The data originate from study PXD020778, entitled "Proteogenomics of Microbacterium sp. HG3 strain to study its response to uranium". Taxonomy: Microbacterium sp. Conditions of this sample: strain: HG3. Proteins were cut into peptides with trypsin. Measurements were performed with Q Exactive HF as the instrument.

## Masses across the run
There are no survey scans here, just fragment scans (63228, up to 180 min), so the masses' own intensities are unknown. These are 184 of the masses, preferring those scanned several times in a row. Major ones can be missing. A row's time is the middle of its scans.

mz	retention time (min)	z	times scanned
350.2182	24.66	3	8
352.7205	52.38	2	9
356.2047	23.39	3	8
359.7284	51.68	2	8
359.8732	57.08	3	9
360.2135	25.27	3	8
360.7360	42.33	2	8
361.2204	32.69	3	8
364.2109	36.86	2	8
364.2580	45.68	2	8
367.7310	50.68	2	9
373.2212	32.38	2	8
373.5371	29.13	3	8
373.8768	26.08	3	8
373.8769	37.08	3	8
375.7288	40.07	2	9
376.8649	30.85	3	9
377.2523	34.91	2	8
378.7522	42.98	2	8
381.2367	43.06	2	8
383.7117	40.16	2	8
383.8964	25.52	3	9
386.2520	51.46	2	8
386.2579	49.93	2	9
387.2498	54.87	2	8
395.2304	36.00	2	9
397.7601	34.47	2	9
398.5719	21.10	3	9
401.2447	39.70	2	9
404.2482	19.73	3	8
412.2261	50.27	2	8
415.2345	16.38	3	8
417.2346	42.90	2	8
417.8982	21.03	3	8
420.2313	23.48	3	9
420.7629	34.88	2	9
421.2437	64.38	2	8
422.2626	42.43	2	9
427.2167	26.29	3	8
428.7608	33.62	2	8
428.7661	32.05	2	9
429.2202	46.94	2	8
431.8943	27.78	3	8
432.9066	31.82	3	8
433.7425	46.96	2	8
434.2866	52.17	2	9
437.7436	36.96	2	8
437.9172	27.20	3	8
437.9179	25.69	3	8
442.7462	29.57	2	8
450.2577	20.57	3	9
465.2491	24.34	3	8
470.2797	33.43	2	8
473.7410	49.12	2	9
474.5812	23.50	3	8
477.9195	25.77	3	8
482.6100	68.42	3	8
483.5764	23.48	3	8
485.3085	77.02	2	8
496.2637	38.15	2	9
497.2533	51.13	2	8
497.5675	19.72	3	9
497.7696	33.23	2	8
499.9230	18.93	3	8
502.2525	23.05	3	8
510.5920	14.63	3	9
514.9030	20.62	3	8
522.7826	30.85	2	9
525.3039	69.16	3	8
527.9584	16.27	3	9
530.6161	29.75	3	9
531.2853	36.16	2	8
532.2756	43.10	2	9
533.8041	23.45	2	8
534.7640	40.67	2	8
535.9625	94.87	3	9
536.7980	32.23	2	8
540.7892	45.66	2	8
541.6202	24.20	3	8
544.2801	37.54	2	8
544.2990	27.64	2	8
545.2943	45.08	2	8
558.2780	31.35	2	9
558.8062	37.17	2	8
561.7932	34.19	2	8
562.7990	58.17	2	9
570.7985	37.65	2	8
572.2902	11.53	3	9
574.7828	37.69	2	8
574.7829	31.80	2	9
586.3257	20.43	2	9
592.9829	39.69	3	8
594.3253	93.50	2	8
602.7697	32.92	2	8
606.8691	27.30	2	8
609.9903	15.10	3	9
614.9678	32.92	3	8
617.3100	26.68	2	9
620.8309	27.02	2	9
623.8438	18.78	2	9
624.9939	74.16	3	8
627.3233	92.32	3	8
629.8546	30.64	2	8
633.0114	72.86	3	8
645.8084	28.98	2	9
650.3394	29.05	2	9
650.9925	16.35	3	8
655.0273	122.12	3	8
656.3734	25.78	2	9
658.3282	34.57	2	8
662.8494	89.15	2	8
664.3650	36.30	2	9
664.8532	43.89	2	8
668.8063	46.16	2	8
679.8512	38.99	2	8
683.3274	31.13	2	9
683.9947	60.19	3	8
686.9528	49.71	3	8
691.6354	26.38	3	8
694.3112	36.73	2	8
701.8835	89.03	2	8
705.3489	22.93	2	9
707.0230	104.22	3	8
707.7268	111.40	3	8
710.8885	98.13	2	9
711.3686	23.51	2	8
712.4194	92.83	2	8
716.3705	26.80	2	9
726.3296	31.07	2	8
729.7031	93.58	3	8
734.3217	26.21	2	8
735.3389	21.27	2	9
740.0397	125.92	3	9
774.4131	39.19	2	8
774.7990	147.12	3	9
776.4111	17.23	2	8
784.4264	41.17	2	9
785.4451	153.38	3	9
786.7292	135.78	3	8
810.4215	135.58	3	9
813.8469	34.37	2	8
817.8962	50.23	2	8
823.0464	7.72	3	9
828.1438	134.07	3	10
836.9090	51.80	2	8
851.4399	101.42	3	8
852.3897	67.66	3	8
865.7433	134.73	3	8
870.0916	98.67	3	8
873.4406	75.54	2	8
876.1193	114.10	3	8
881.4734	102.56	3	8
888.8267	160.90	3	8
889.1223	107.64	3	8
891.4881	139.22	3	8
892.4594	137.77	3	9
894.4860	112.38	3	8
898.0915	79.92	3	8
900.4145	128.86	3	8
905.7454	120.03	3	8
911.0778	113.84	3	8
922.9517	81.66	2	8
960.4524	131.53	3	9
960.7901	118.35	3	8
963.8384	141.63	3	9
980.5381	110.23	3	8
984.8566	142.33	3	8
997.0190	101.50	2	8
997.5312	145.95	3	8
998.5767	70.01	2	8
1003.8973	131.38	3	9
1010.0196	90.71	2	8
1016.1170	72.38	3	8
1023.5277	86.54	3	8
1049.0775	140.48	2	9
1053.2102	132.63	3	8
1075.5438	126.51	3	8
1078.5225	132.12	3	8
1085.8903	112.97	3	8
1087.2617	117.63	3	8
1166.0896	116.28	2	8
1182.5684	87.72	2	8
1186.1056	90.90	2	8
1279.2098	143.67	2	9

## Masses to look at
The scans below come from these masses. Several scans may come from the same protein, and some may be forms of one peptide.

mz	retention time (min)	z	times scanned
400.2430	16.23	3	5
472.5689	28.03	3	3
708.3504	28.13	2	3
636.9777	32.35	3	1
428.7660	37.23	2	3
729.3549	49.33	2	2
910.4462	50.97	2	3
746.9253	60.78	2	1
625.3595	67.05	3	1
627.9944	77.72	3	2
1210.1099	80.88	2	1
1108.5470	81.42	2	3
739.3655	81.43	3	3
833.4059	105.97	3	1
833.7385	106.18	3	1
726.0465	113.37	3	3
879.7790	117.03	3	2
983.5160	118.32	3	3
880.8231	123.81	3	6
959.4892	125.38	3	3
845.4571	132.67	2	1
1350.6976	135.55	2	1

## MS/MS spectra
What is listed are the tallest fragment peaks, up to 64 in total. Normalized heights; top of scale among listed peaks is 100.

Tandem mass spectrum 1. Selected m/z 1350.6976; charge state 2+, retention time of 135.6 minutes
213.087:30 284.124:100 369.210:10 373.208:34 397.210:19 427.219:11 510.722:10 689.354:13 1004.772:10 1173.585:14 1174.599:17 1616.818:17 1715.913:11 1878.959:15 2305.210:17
Marked peaks: b3+ 284.124; y3+ 373.208; b2+ 213.087; b4+ 397.210; y11+ 1173.585; PDTLYV internal 689.354; LPDT internal 427.219
Peptide call: DPALPDTLYVTELVAQGVVNTMPEK
Estimated probability: 60%

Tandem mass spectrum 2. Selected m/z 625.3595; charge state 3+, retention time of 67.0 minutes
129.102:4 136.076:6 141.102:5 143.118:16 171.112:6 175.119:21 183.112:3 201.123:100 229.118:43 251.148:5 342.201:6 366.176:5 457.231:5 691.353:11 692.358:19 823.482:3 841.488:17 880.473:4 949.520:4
Marked peaks: a2+ 201.123; b2+ 229.118; y1+ 175.119; y8+ 841.488; IG-CO internal 143.118; b3+ 342.201; IG internal 171.112; DLH internal 366.176; LH internal 251.148; b4+ 457.231; y15++ 823.482
Peptide call: DLLDLHIGRPITAQGVR
Estimated probability: 90%

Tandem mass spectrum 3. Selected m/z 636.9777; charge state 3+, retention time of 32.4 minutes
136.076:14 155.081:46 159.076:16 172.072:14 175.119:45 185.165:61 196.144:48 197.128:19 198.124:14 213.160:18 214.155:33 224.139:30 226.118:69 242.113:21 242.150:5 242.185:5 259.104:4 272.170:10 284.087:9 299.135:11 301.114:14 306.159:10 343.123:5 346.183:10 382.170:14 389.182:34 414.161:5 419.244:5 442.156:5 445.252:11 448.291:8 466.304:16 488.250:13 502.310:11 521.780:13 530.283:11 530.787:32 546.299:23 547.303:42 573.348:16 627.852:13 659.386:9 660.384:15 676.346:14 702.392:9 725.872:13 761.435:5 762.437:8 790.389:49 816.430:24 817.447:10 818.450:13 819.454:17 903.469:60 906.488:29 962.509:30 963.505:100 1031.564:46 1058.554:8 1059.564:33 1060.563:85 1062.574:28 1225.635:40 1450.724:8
Marked peaks: y8+ 963.505; y13++ 790.389; y1+ 175.119; y10+ 1225.635; PQY internal 389.182; y9+ 1062.574; y7+ 816.430; y5+ 573.348; b2+ 159.076; NGE internal 301.114; Y immonium 136.076; PQYV internal 488.250; y12++ 725.872; y4+ 502.310; y6+ 702.392; y12+ 1450.724; b5-NH3+ 442.156; SNG internal 259.104
Peptide call: ASNGEPQYVFNEAAQKR
Estimated probability: 99%
Probably co-isolated: LVPGSGTITVNGR [z=2] - b2+ 213.160; y3+ 346.183; y4+ 445.252; y5+ 546.299; y6+ 659.386; y8+ 817.447; y11+ 1058.554

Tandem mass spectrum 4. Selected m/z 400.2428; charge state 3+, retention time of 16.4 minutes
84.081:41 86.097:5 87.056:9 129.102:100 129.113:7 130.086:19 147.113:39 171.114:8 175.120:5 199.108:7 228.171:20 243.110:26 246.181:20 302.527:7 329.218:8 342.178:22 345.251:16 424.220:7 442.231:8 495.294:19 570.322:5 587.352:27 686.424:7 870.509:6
Marked peaks: y1-H2O+ 129.102; K-NH3 immonium 84.081; y1+ 147.113; y5+ 587.352; NQ internal 243.110; VNQ internal 342.178; y2+ 246.181; b2+ 228.171; b5-H2O+ 495.294; y1-NH3+ 130.086; y3+ 345.251; N immonium 87.056; b3+ 329.218; TP-CO internal 171.114; y6+ 686.424; TP internal 199.108; y8+ 870.509; y5-NH3+ 570.322
Peptide call: VKTPSVNQVVK
Estimated probability: 99%

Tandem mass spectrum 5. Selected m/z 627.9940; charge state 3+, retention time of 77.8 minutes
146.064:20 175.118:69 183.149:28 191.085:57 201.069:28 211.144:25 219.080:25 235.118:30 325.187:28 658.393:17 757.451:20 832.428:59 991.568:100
Marked peaks: y9+ 991.568; y1+ 175.118; a2+ 191.085; PH internal 235.118; b2-H2O+ 201.069; b2+ 219.080; y7+ 757.451; y6+ 658.393
Peptide call: MSVGMQSAVPHVLAALDR
Estimated probability: 90%

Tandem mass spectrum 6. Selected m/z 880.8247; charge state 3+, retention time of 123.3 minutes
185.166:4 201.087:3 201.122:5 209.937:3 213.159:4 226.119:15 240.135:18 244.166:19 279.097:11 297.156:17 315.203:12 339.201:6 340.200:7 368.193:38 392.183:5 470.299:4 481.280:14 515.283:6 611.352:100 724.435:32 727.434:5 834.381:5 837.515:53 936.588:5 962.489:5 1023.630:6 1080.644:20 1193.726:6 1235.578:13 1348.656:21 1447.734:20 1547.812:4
Marked peaks: y7+ 611.352; y9+ 837.515; PGAAA internal 368.193; y8+ 724.435; b12+ 1348.656; b13+ 1447.734; y12+ 1080.644; y2+ 244.166; AAP internal 240.135; PGAA internal 297.156; PGA internal 226.119; b11+ 1235.578; y3+ 315.203; b2+ 279.097; IPGA internal 339.201; y11+ 1023.630; y13+ 1193.726; b7+ 834.381; b3+ 392.183; b8+ 962.489; y10+ 936.588; LV internal 213.159; LV-CO internal 185.166; AE internal 201.087
Peptide call: YDIAEELKSADLVIGSVLIPGAAAPK
Estimated probability: 99%

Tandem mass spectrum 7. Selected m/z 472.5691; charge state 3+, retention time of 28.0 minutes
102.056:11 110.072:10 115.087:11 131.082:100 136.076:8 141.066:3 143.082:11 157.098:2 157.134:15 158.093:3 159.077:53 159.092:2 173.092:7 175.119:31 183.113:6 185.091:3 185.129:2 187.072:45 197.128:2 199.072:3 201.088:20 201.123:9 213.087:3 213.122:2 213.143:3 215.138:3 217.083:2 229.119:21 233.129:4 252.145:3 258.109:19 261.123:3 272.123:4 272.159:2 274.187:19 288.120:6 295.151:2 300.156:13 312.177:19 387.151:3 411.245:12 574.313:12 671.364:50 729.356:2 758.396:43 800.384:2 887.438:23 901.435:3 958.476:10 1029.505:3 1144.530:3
Marked peaks: a2+ 131.082; b2+ 159.077; y5+ 671.364; DA internal 187.072; y6+ 758.396; y1+ 175.119; y7+ 887.438; ID internal 229.119; AE internal 201.088; DAA internal 258.109; y2+ 312.177; AI-CO internal 157.134; AID internal 300.156; y4+ 574.313; y3+ 411.245; AA-CO internal 115.087; E immonium 102.056; AA internal 143.082; y8+ 958.476; H immonium 110.072; ID-CO internal 201.123; Y immonium 136.076; AE-CO internal 173.092; AES internal 288.120; PY-CO internal 233.129; AAE internal 272.123; ES-H2O internal 199.072; y9+ 1029.505; b2-H2O+ 141.066; DAAE internal 387.151; y10+ 1144.530; SP internal 185.091; PY internal 261.123; y1-NH3+ 158.093; y2-NH3+ 295.151; b3+ 272.159; ES internal 217.083; AI internal 185.129; SP-CO internal 157.098
Peptide call: SAIDAAESPYVHR
Estimated probability: 99%

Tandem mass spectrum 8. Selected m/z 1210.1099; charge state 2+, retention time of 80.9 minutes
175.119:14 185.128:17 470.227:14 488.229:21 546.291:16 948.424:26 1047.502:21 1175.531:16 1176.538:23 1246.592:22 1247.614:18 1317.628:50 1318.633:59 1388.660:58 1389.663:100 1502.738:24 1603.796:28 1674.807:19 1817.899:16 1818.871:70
Marked peaks: y13+ 1389.663; y18+ 1818.871; y12+ 1318.633; y15+ 1603.796; y8+ 948.424; y14+ 1502.738; y10+ 1176.538; y9+ 1047.502; b5+ 488.229; y16+ 1674.807; b2+ 185.128; y4+ 546.291; y1+ 175.119; b5-H2O+ 470.227
Peptide call: IATSDLGSATIAAAQ[Deamidated]VSEADELER
Estimated probability: 55%
Runners-up: IATSDLGSATIAAAQVSEADELER picked at isotope +1 - 35%
Deamidation and a 13C precursor both add about 1 Da.

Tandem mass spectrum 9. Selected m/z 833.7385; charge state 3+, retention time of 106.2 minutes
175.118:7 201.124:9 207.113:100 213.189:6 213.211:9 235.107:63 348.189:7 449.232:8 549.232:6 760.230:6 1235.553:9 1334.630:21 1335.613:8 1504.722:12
Marked peaks: a2+ 207.113; b2+ 235.107; IS internal 201.124; y3+ 449.232; y1+ 175.118; b3+ 348.189
Peptide call: SFISGADFAVAVVDEIEQGNHHR picked at isotope +1
Estimated probability: 25%
Runners-up: SFISGADFAVAVVDEIEQGN[Deamidated]HHR - 20%; SFISGADFAVAVVDEIEQ[Deamidated]GNHHR - 15%

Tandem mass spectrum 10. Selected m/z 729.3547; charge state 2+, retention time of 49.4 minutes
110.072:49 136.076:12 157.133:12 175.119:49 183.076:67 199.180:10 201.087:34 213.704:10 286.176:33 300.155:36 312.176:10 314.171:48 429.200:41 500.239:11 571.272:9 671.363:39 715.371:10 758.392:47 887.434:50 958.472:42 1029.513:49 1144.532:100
Relative to scan 7, the neutral mass is about 42.01 Da heavier. Shared peaks include scan 7's y1+, y2+, y5+, y6+, y7+, y8+, y9+ and y10+. Shifted by that mass: scan 7's b2+ to 201.087, b3+ to 314.171.
Marked peaks: y10+ 1144.532; b2-H2O+ 183.076; y7+ 887.434; y1+ 175.119; y9+ 1029.513; H immonium 110.072; b3+ 314.171; y6+ 758.392; y8+ 958.472; b4+ 429.200; y5+ 671.363; AID internal 300.155; b2+ 201.087; a3+ 286.176; Y immonium 136.076; b5+ 500.239; y2+ 312.176; b6+ 571.272
Peptide call: [Acetyl]-SAIDAAESPYVHR
Estimated probability: 99%

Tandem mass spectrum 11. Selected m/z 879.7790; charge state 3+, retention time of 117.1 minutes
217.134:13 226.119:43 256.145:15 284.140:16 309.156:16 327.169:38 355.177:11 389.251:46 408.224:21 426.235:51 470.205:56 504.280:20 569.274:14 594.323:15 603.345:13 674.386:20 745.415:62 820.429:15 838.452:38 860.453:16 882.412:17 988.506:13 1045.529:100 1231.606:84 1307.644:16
Marked peaks: y10+ 1045.529; y11+ 1231.606; y7+ 745.415; PWAD internal 470.205; b4+ 426.235; y3+ 389.251; b2+ 226.119; b8+ 838.452; b3+ 327.169; b4-H2O+ 408.224; y6+ 674.386; y4+ 504.280; b3-H2O+ 309.156; PW internal 284.140; y8+ 860.453; b12+ 1307.644; b6+ 594.323; b8-H2O+ 820.429; PW-CO internal 256.145; PWADV internal 569.274; y9+ 988.506; y5+ 603.345; PWA internal 355.177
Peptide call: PQTVPAPFPWADVWGQDAAVDTLR
Estimated probability: 99%

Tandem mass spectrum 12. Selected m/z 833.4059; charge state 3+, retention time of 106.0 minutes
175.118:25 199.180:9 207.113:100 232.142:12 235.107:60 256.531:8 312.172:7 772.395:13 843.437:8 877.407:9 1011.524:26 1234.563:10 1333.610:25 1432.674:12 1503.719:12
Marked peaks: a2+ 207.113; b2+ 235.107; y1+ 175.118; y11+ 1333.610; y13+ 1503.719; y12+ 1432.674; y10+ 1234.563; y7+ 877.407; y2+ 312.172
Peptide call: SFISGADFAVAVVDEIEQGNHHR
Estimated probability: 90%

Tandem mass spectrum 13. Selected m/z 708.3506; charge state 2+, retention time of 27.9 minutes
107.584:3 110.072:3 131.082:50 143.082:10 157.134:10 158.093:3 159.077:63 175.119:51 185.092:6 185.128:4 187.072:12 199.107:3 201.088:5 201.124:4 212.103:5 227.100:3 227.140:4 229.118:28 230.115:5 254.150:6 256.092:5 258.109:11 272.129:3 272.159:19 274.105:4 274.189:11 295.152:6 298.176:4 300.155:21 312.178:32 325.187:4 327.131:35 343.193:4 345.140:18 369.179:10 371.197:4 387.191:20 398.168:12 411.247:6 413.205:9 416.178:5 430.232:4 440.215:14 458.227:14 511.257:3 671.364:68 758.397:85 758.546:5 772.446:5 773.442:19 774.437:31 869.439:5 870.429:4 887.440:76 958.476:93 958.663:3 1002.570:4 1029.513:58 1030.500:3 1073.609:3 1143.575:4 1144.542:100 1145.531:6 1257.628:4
The same neutral mass as scan 7, at another charge and at about the same time. The peaks in common include that scan's y2+, y3+, y5+, y6+, y7+, y8+, y9+ and y10+.
Marked peaks: y10+ 1144.542; y8+ 958.476; y6+ 758.397; y7+ 887.440; y5+ 671.364; b2+ 159.077; y9+ 1029.513; y1+ 175.119; a2+ 131.082; y2+ 312.178; ID internal 229.118; AID internal 300.155; b4+ 387.191; b3+ 272.159; b5-H2O+ 440.215; b5+ 458.227; DA internal 187.072; DAA internal 258.109; AA internal 143.082; b4-H2O+ 369.179; AI-CO internal 157.134; SP internal 185.092; b3-H2O+ 254.150; y2-NH3+ 295.152; y3+ 411.247; AE internal 201.088; AI internal 185.128; ID-CO internal 201.124; a5+ 430.232; y11+ 1257.628; b6-H2O+ 511.257; H immonium 110.072; y1-NH3+ 158.093
Peptide call: SAIDAAESPYVHR
Estimated probability: 99%

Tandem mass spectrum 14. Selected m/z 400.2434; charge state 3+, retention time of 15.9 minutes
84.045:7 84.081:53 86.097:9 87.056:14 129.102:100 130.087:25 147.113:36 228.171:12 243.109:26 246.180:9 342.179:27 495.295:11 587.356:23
The same precursor as scan 4. Recurring here: scan 4's b2+, y1+, y2+ and y5+.
Marked peaks: y1-H2O+ 129.102; K-NH3 immonium 84.081; y1+ 147.113; VNQ internal 342.179; y1-NH3+ 130.087; y5+ 587.356; N immonium 87.056; b2+ 228.171; b5-H2O+ 495.295; y2+ 246.180; Q-NH3 immonium 84.045
Peptide call: VKTPSVNQVVK
Estimated probability: 90%

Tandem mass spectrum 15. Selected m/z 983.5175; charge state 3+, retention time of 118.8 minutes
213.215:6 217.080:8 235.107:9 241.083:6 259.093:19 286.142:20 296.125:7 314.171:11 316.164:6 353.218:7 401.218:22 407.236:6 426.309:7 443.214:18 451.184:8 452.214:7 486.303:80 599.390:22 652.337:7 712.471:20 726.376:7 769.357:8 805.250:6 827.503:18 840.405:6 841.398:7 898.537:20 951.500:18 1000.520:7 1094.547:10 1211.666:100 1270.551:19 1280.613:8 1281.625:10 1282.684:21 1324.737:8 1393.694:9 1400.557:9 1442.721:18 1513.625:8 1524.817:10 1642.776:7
Marked peaks: y11+ 1211.666; y4+ 486.303; y5+ 599.390; y12+ 1282.684; y8+ 898.537; y6+ 712.471; EE internal 259.093; b4+ 443.214; y13+ 1442.721; y7+ 827.503; b3+ 314.171; b10+ 1094.547; b11+ 13C 1281.625; b12+ 1393.694; b11+ 1280.613; SE internal 217.080; PPEQ internal 452.214; EE-H2O internal 241.083
Peptide call: ALEEPPEQTVWILC[Carbamidomethyl]APSEADLLPTIR
Estimated probability: 90%

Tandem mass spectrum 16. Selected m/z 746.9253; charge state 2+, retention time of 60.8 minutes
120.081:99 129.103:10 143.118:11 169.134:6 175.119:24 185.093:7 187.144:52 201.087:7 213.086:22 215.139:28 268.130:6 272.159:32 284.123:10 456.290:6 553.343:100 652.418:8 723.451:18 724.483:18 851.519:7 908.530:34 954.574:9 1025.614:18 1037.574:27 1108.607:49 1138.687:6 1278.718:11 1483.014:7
Marked peaks: y5+ 553.343; a2+ 187.144; y11+ 1108.607; y9+ 908.530; b3+ 272.159; b2+ 215.139; b11+ 1037.574; y1+ 175.119; y7+ 723.451; y13+ 1278.718; y6+ 652.418; AE internal 201.087; y8+ 851.519; b5+ 456.290
Peptide call: TIGIAEGQAVPPALR
Estimated probability: 99%

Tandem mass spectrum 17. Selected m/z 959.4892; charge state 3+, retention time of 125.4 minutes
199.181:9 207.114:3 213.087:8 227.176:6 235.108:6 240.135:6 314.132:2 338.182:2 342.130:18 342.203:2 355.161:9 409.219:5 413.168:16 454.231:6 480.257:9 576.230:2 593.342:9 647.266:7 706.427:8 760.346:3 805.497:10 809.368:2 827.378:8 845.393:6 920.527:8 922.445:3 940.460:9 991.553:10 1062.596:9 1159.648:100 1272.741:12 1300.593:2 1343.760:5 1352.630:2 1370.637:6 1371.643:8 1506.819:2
Marked peaks: y11+ 1159.648; PDE internal 342.130; PDEA internal 413.168; y12+ 1272.741; y9+ 991.553; y7+ 805.497; y5+ 593.342; a2+ 199.181; y10+ 1062.596; y4+ 480.257; PAAD internal 355.161; b9-H2O+ 940.460; PD internal 213.087; y6+ 706.427; b13+ 13C 1371.643; y8+ 920.527; b8-H2O+ 827.378; PDEAYA internal 647.266; PAA internal 240.135; AY internal 235.108; b13+ 1370.637; b2+ 227.176; b8+ 845.393; PAADV internal 454.231; y13+ 1343.760; y3+ 409.219; AY-CO internal 207.114; b3+ 342.203; b13-H2O+ 1352.630; PDEAY internal 576.230; y14+ 1506.819; y2+ 338.182
Peptide call: LIDEDGTTLPDEAYALPAADVLLAAYR
Estimated probability: 99%

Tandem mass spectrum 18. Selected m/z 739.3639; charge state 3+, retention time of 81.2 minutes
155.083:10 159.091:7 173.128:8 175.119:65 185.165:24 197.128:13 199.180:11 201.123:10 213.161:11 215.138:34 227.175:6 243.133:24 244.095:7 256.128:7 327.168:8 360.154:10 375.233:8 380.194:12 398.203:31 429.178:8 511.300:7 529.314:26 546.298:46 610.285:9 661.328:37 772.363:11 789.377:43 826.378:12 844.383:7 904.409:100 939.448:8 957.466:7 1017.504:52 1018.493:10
Marked peaks: y8+ 904.409; y1+ 175.119; y9+ 1017.504; y5+ 546.298; y7+ 789.377; y6+ 661.328; a2+ 215.138; PGTAA internal 398.203; b2+ 243.133; LL-CO internal 199.180; y7-NH3+ 772.363; SL internal 201.123; PG internal 155.083; PDF internal 360.154; SL-CO internal 173.128; PGTA internal 327.168; y3+ 375.233; PGT internal 256.128; LL internal 227.175
Peptide call: LEPGTAAPDFSLLDQDGNTVR
Estimated probability: 90%

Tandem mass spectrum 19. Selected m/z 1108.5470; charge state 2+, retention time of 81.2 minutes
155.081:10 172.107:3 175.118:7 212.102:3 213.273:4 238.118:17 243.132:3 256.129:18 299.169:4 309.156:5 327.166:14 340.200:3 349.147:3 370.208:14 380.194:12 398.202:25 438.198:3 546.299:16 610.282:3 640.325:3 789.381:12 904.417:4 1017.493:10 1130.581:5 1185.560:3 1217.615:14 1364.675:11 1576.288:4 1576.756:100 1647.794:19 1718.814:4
The same neutral mass as scan 18, in a different charge state and at about the same time. The peaks in common include that scan's b2+, y1+, y5+, y7+, y8+ and y9+.
Marked peaks: y14+ 1576.756; PGTAA internal 398.202; y15+ 1647.794; PGT internal 256.129; PGT-H2O internal 238.118; y5+ 546.299; y11+ 1217.615; PGTA internal 327.166; y7+ 789.381; y12+ 1364.675; y9+ 1017.493; PG internal 155.081; y1+ 175.118; y10+ 1130.581; y8+ 904.417; y16+ 1718.814; b7+ 640.325; b2+ 243.132
Peptide call: LEPGTAAPDFSLLDQDGNTVR
Estimated probability: 99%

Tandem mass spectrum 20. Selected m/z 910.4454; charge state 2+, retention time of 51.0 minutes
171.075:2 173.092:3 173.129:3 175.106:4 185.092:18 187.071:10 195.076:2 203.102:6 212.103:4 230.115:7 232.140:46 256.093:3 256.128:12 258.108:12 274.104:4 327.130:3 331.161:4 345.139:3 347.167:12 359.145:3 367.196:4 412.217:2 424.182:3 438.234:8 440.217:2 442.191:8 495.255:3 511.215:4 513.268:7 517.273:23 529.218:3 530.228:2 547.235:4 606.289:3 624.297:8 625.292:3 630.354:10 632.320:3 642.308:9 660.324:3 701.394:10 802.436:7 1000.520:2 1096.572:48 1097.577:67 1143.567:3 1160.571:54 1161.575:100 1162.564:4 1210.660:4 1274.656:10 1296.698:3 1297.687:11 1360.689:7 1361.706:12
Marked peaks: y11+ 1160.571; y11-CH4SO+ 1096.572; y2+ 232.140; y5+ 517.273; b2-H2O+ 185.092; b3-H2O+ 256.128; AGE internal 258.108; y3+ 347.167; y6+ 630.354; y7+ 701.394; b7-H2O+ 642.308; b5-H2O+ 442.191; y13+ 1360.689; y8+ 802.436; TAG internal 230.115; b2+ 203.102; b6+ 547.235; b4+ 331.161; TAG-H2O internal 212.103; a2+ 175.106; GES internal 274.104; b7+ 660.324; AGES internal 345.139; GES-H2O internal 256.093; a7+ 632.320; SLPN internal 412.217
Peptide call: TTAGESLPNM[Oxidation]TAIGLDGR
Estimated probability: 99%

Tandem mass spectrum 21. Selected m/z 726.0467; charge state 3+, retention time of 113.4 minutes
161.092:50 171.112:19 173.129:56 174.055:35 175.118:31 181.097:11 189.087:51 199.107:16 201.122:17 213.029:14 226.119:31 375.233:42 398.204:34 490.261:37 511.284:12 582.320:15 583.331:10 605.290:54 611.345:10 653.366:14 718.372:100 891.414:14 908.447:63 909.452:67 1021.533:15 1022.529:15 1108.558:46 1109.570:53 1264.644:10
Marked peaks: y6+ 718.372; y7+ 13C 909.452; y7+ 908.447; SI-CO internal 173.129; y5+ 605.290; y9+ 13C 1109.570; b2+ 189.087; a2+ 161.092; y9+ 1108.558; y3+ 375.233; y4+ 490.261; PTAQ internal 398.204; y1+ 175.118; TP-CO internal 171.112; SI internal 201.122; TP internal 199.107; y8+ 13C 1022.529; PTAQLA internal 582.320; y8+ 1021.533; y7-NH3+ 891.414; PTAQL internal 511.284; TP-H2O internal 181.097; y11+ 1264.644
Peptide call: STPTAQLAAAGVSIW[Trp->Kynurenin]LDDLSR
Estimated probability: 90%

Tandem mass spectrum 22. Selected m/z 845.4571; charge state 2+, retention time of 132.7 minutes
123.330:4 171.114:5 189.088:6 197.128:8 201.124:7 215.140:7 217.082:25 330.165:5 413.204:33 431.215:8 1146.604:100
Marked peaks: y10+ 1146.604; b4-H2O+ 413.204; b2+ 217.082; b4+ 431.215; IT-H2O internal 197.128; IT internal 215.140; a2+ 189.088; b3+ 330.165
Peptide call: SEITIPTIIEMMVGR
Estimated probability: 90%

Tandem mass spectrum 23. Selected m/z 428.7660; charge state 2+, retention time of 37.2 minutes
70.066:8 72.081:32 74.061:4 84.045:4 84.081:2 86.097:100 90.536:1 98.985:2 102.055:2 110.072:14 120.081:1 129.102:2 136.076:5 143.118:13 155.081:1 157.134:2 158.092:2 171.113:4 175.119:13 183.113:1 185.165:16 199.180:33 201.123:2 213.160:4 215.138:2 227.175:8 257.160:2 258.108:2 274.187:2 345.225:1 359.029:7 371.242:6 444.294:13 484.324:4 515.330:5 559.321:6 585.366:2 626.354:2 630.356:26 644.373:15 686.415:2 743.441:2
Marked peaks: L/I immonium 86.097; a2+ 199.180; V immonium 72.081; y6+ 630.356; y4+ 444.294; y1+ 175.119; AV-CO internal 143.118; b2+ 227.175; y5+ 559.321; AV internal 171.113; y7+ 743.441; y2+ 274.187; y1-NH3+ 158.092; y2-NH3+ 257.160; ADA internal 258.108
Peptide call: LLADAVVR
Estimated probability: 99%

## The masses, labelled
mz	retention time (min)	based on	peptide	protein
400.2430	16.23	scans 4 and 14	VKTPSVNQVVK	Sugar ABC transporter ATP-binding protein (A0ACD4B5C2)
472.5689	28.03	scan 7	SAIDAAESPYVHR	-
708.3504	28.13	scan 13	SAIDAAESPYVHR	-
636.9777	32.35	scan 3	ASNGEPQYVFNEAAQKR	-
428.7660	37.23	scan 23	LLADAVVR	Heme chaperone HemW (A0A4Y4B2M6)
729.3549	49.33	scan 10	[Acetyl]-SAIDAAESPYVHR	-
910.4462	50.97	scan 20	TTAGESLPNM[Oxidation]TAIGLDGR	-
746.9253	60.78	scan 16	TIGIAEGQAVPPALR	DNA polymerase III subunit delta (A0ACD4B3F4)
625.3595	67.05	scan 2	DLLDLHIGRPITAQGVR	aceB
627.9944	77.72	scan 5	MSVGMQSAVPHVLAALDR	Heme chaperone HemW (A0A4Y4B2M6)
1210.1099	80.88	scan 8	IATSDLGSATIAAAQ[Deamidated]VSEADELER (uncertain)	-
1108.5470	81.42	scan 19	LEPGTAAPDFSLLDQDGNTVR	-
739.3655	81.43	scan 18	LEPGTAAPDFSLLDQDGNTVR	-
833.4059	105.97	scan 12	SFISGADFAVAVVDEIEQGNHHR	-
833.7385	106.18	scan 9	SFISGADFAVAVVDEIEQGNHHR picked at isotope +1 (only a guess)	-
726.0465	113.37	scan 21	STPTAQLAAAGVSIW[Trp->Kynurenin]LDDLSR	tal
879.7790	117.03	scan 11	PQTVPAPFPWADVWGQDAAVDTLR	DNA polymerase III subunit delta (A0ACD4B3F4)
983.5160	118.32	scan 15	ALEEPPEQTVWILC[Carbamidomethyl]APSEADLLPTIR	DNA polymerase III subunit delta (A0ACD4B3F4)
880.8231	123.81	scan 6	YDIAEELKSADLVIGSVLIPGAAAPK	-
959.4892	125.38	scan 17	LIDEDGTTLPDEAYALPAADVLLAAYR	-
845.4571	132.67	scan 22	SEITIPTIIEMMVGR	Sugar ABC transporter ATP-binding protein (A0ACD4B5C2)
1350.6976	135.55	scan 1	DPALPDTLYVTELVAQGVVNTMPEK (uncertain)	tal, if the peptide is right

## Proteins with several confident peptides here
- Scans 4, 14 and 22: 2 peptides of Sugar ABC transporter ATP-binding protein (NMQ05_16050, A0ACD4B5C2, Microbacterium maritypicum). These scans cover residues 226-240 and 387-397 of its 500 residues.
- Scans 5 and 23: 2 peptides of Heme chaperone HemW (MLI01_09260, A0A4Y4B2M6, Microbacterium maritypicum). These scans cover residues 123-140 and 368-375 of its 379 residues.
- Scans 11, 15 and 16: 3 peptides of DNA polymerase III subunit delta (NMQ05_13855, A0ACD4B3F4, Microbacterium maritypicum). These scans cover residues 2-25, 134-159 and 266-280 of its 385 residues.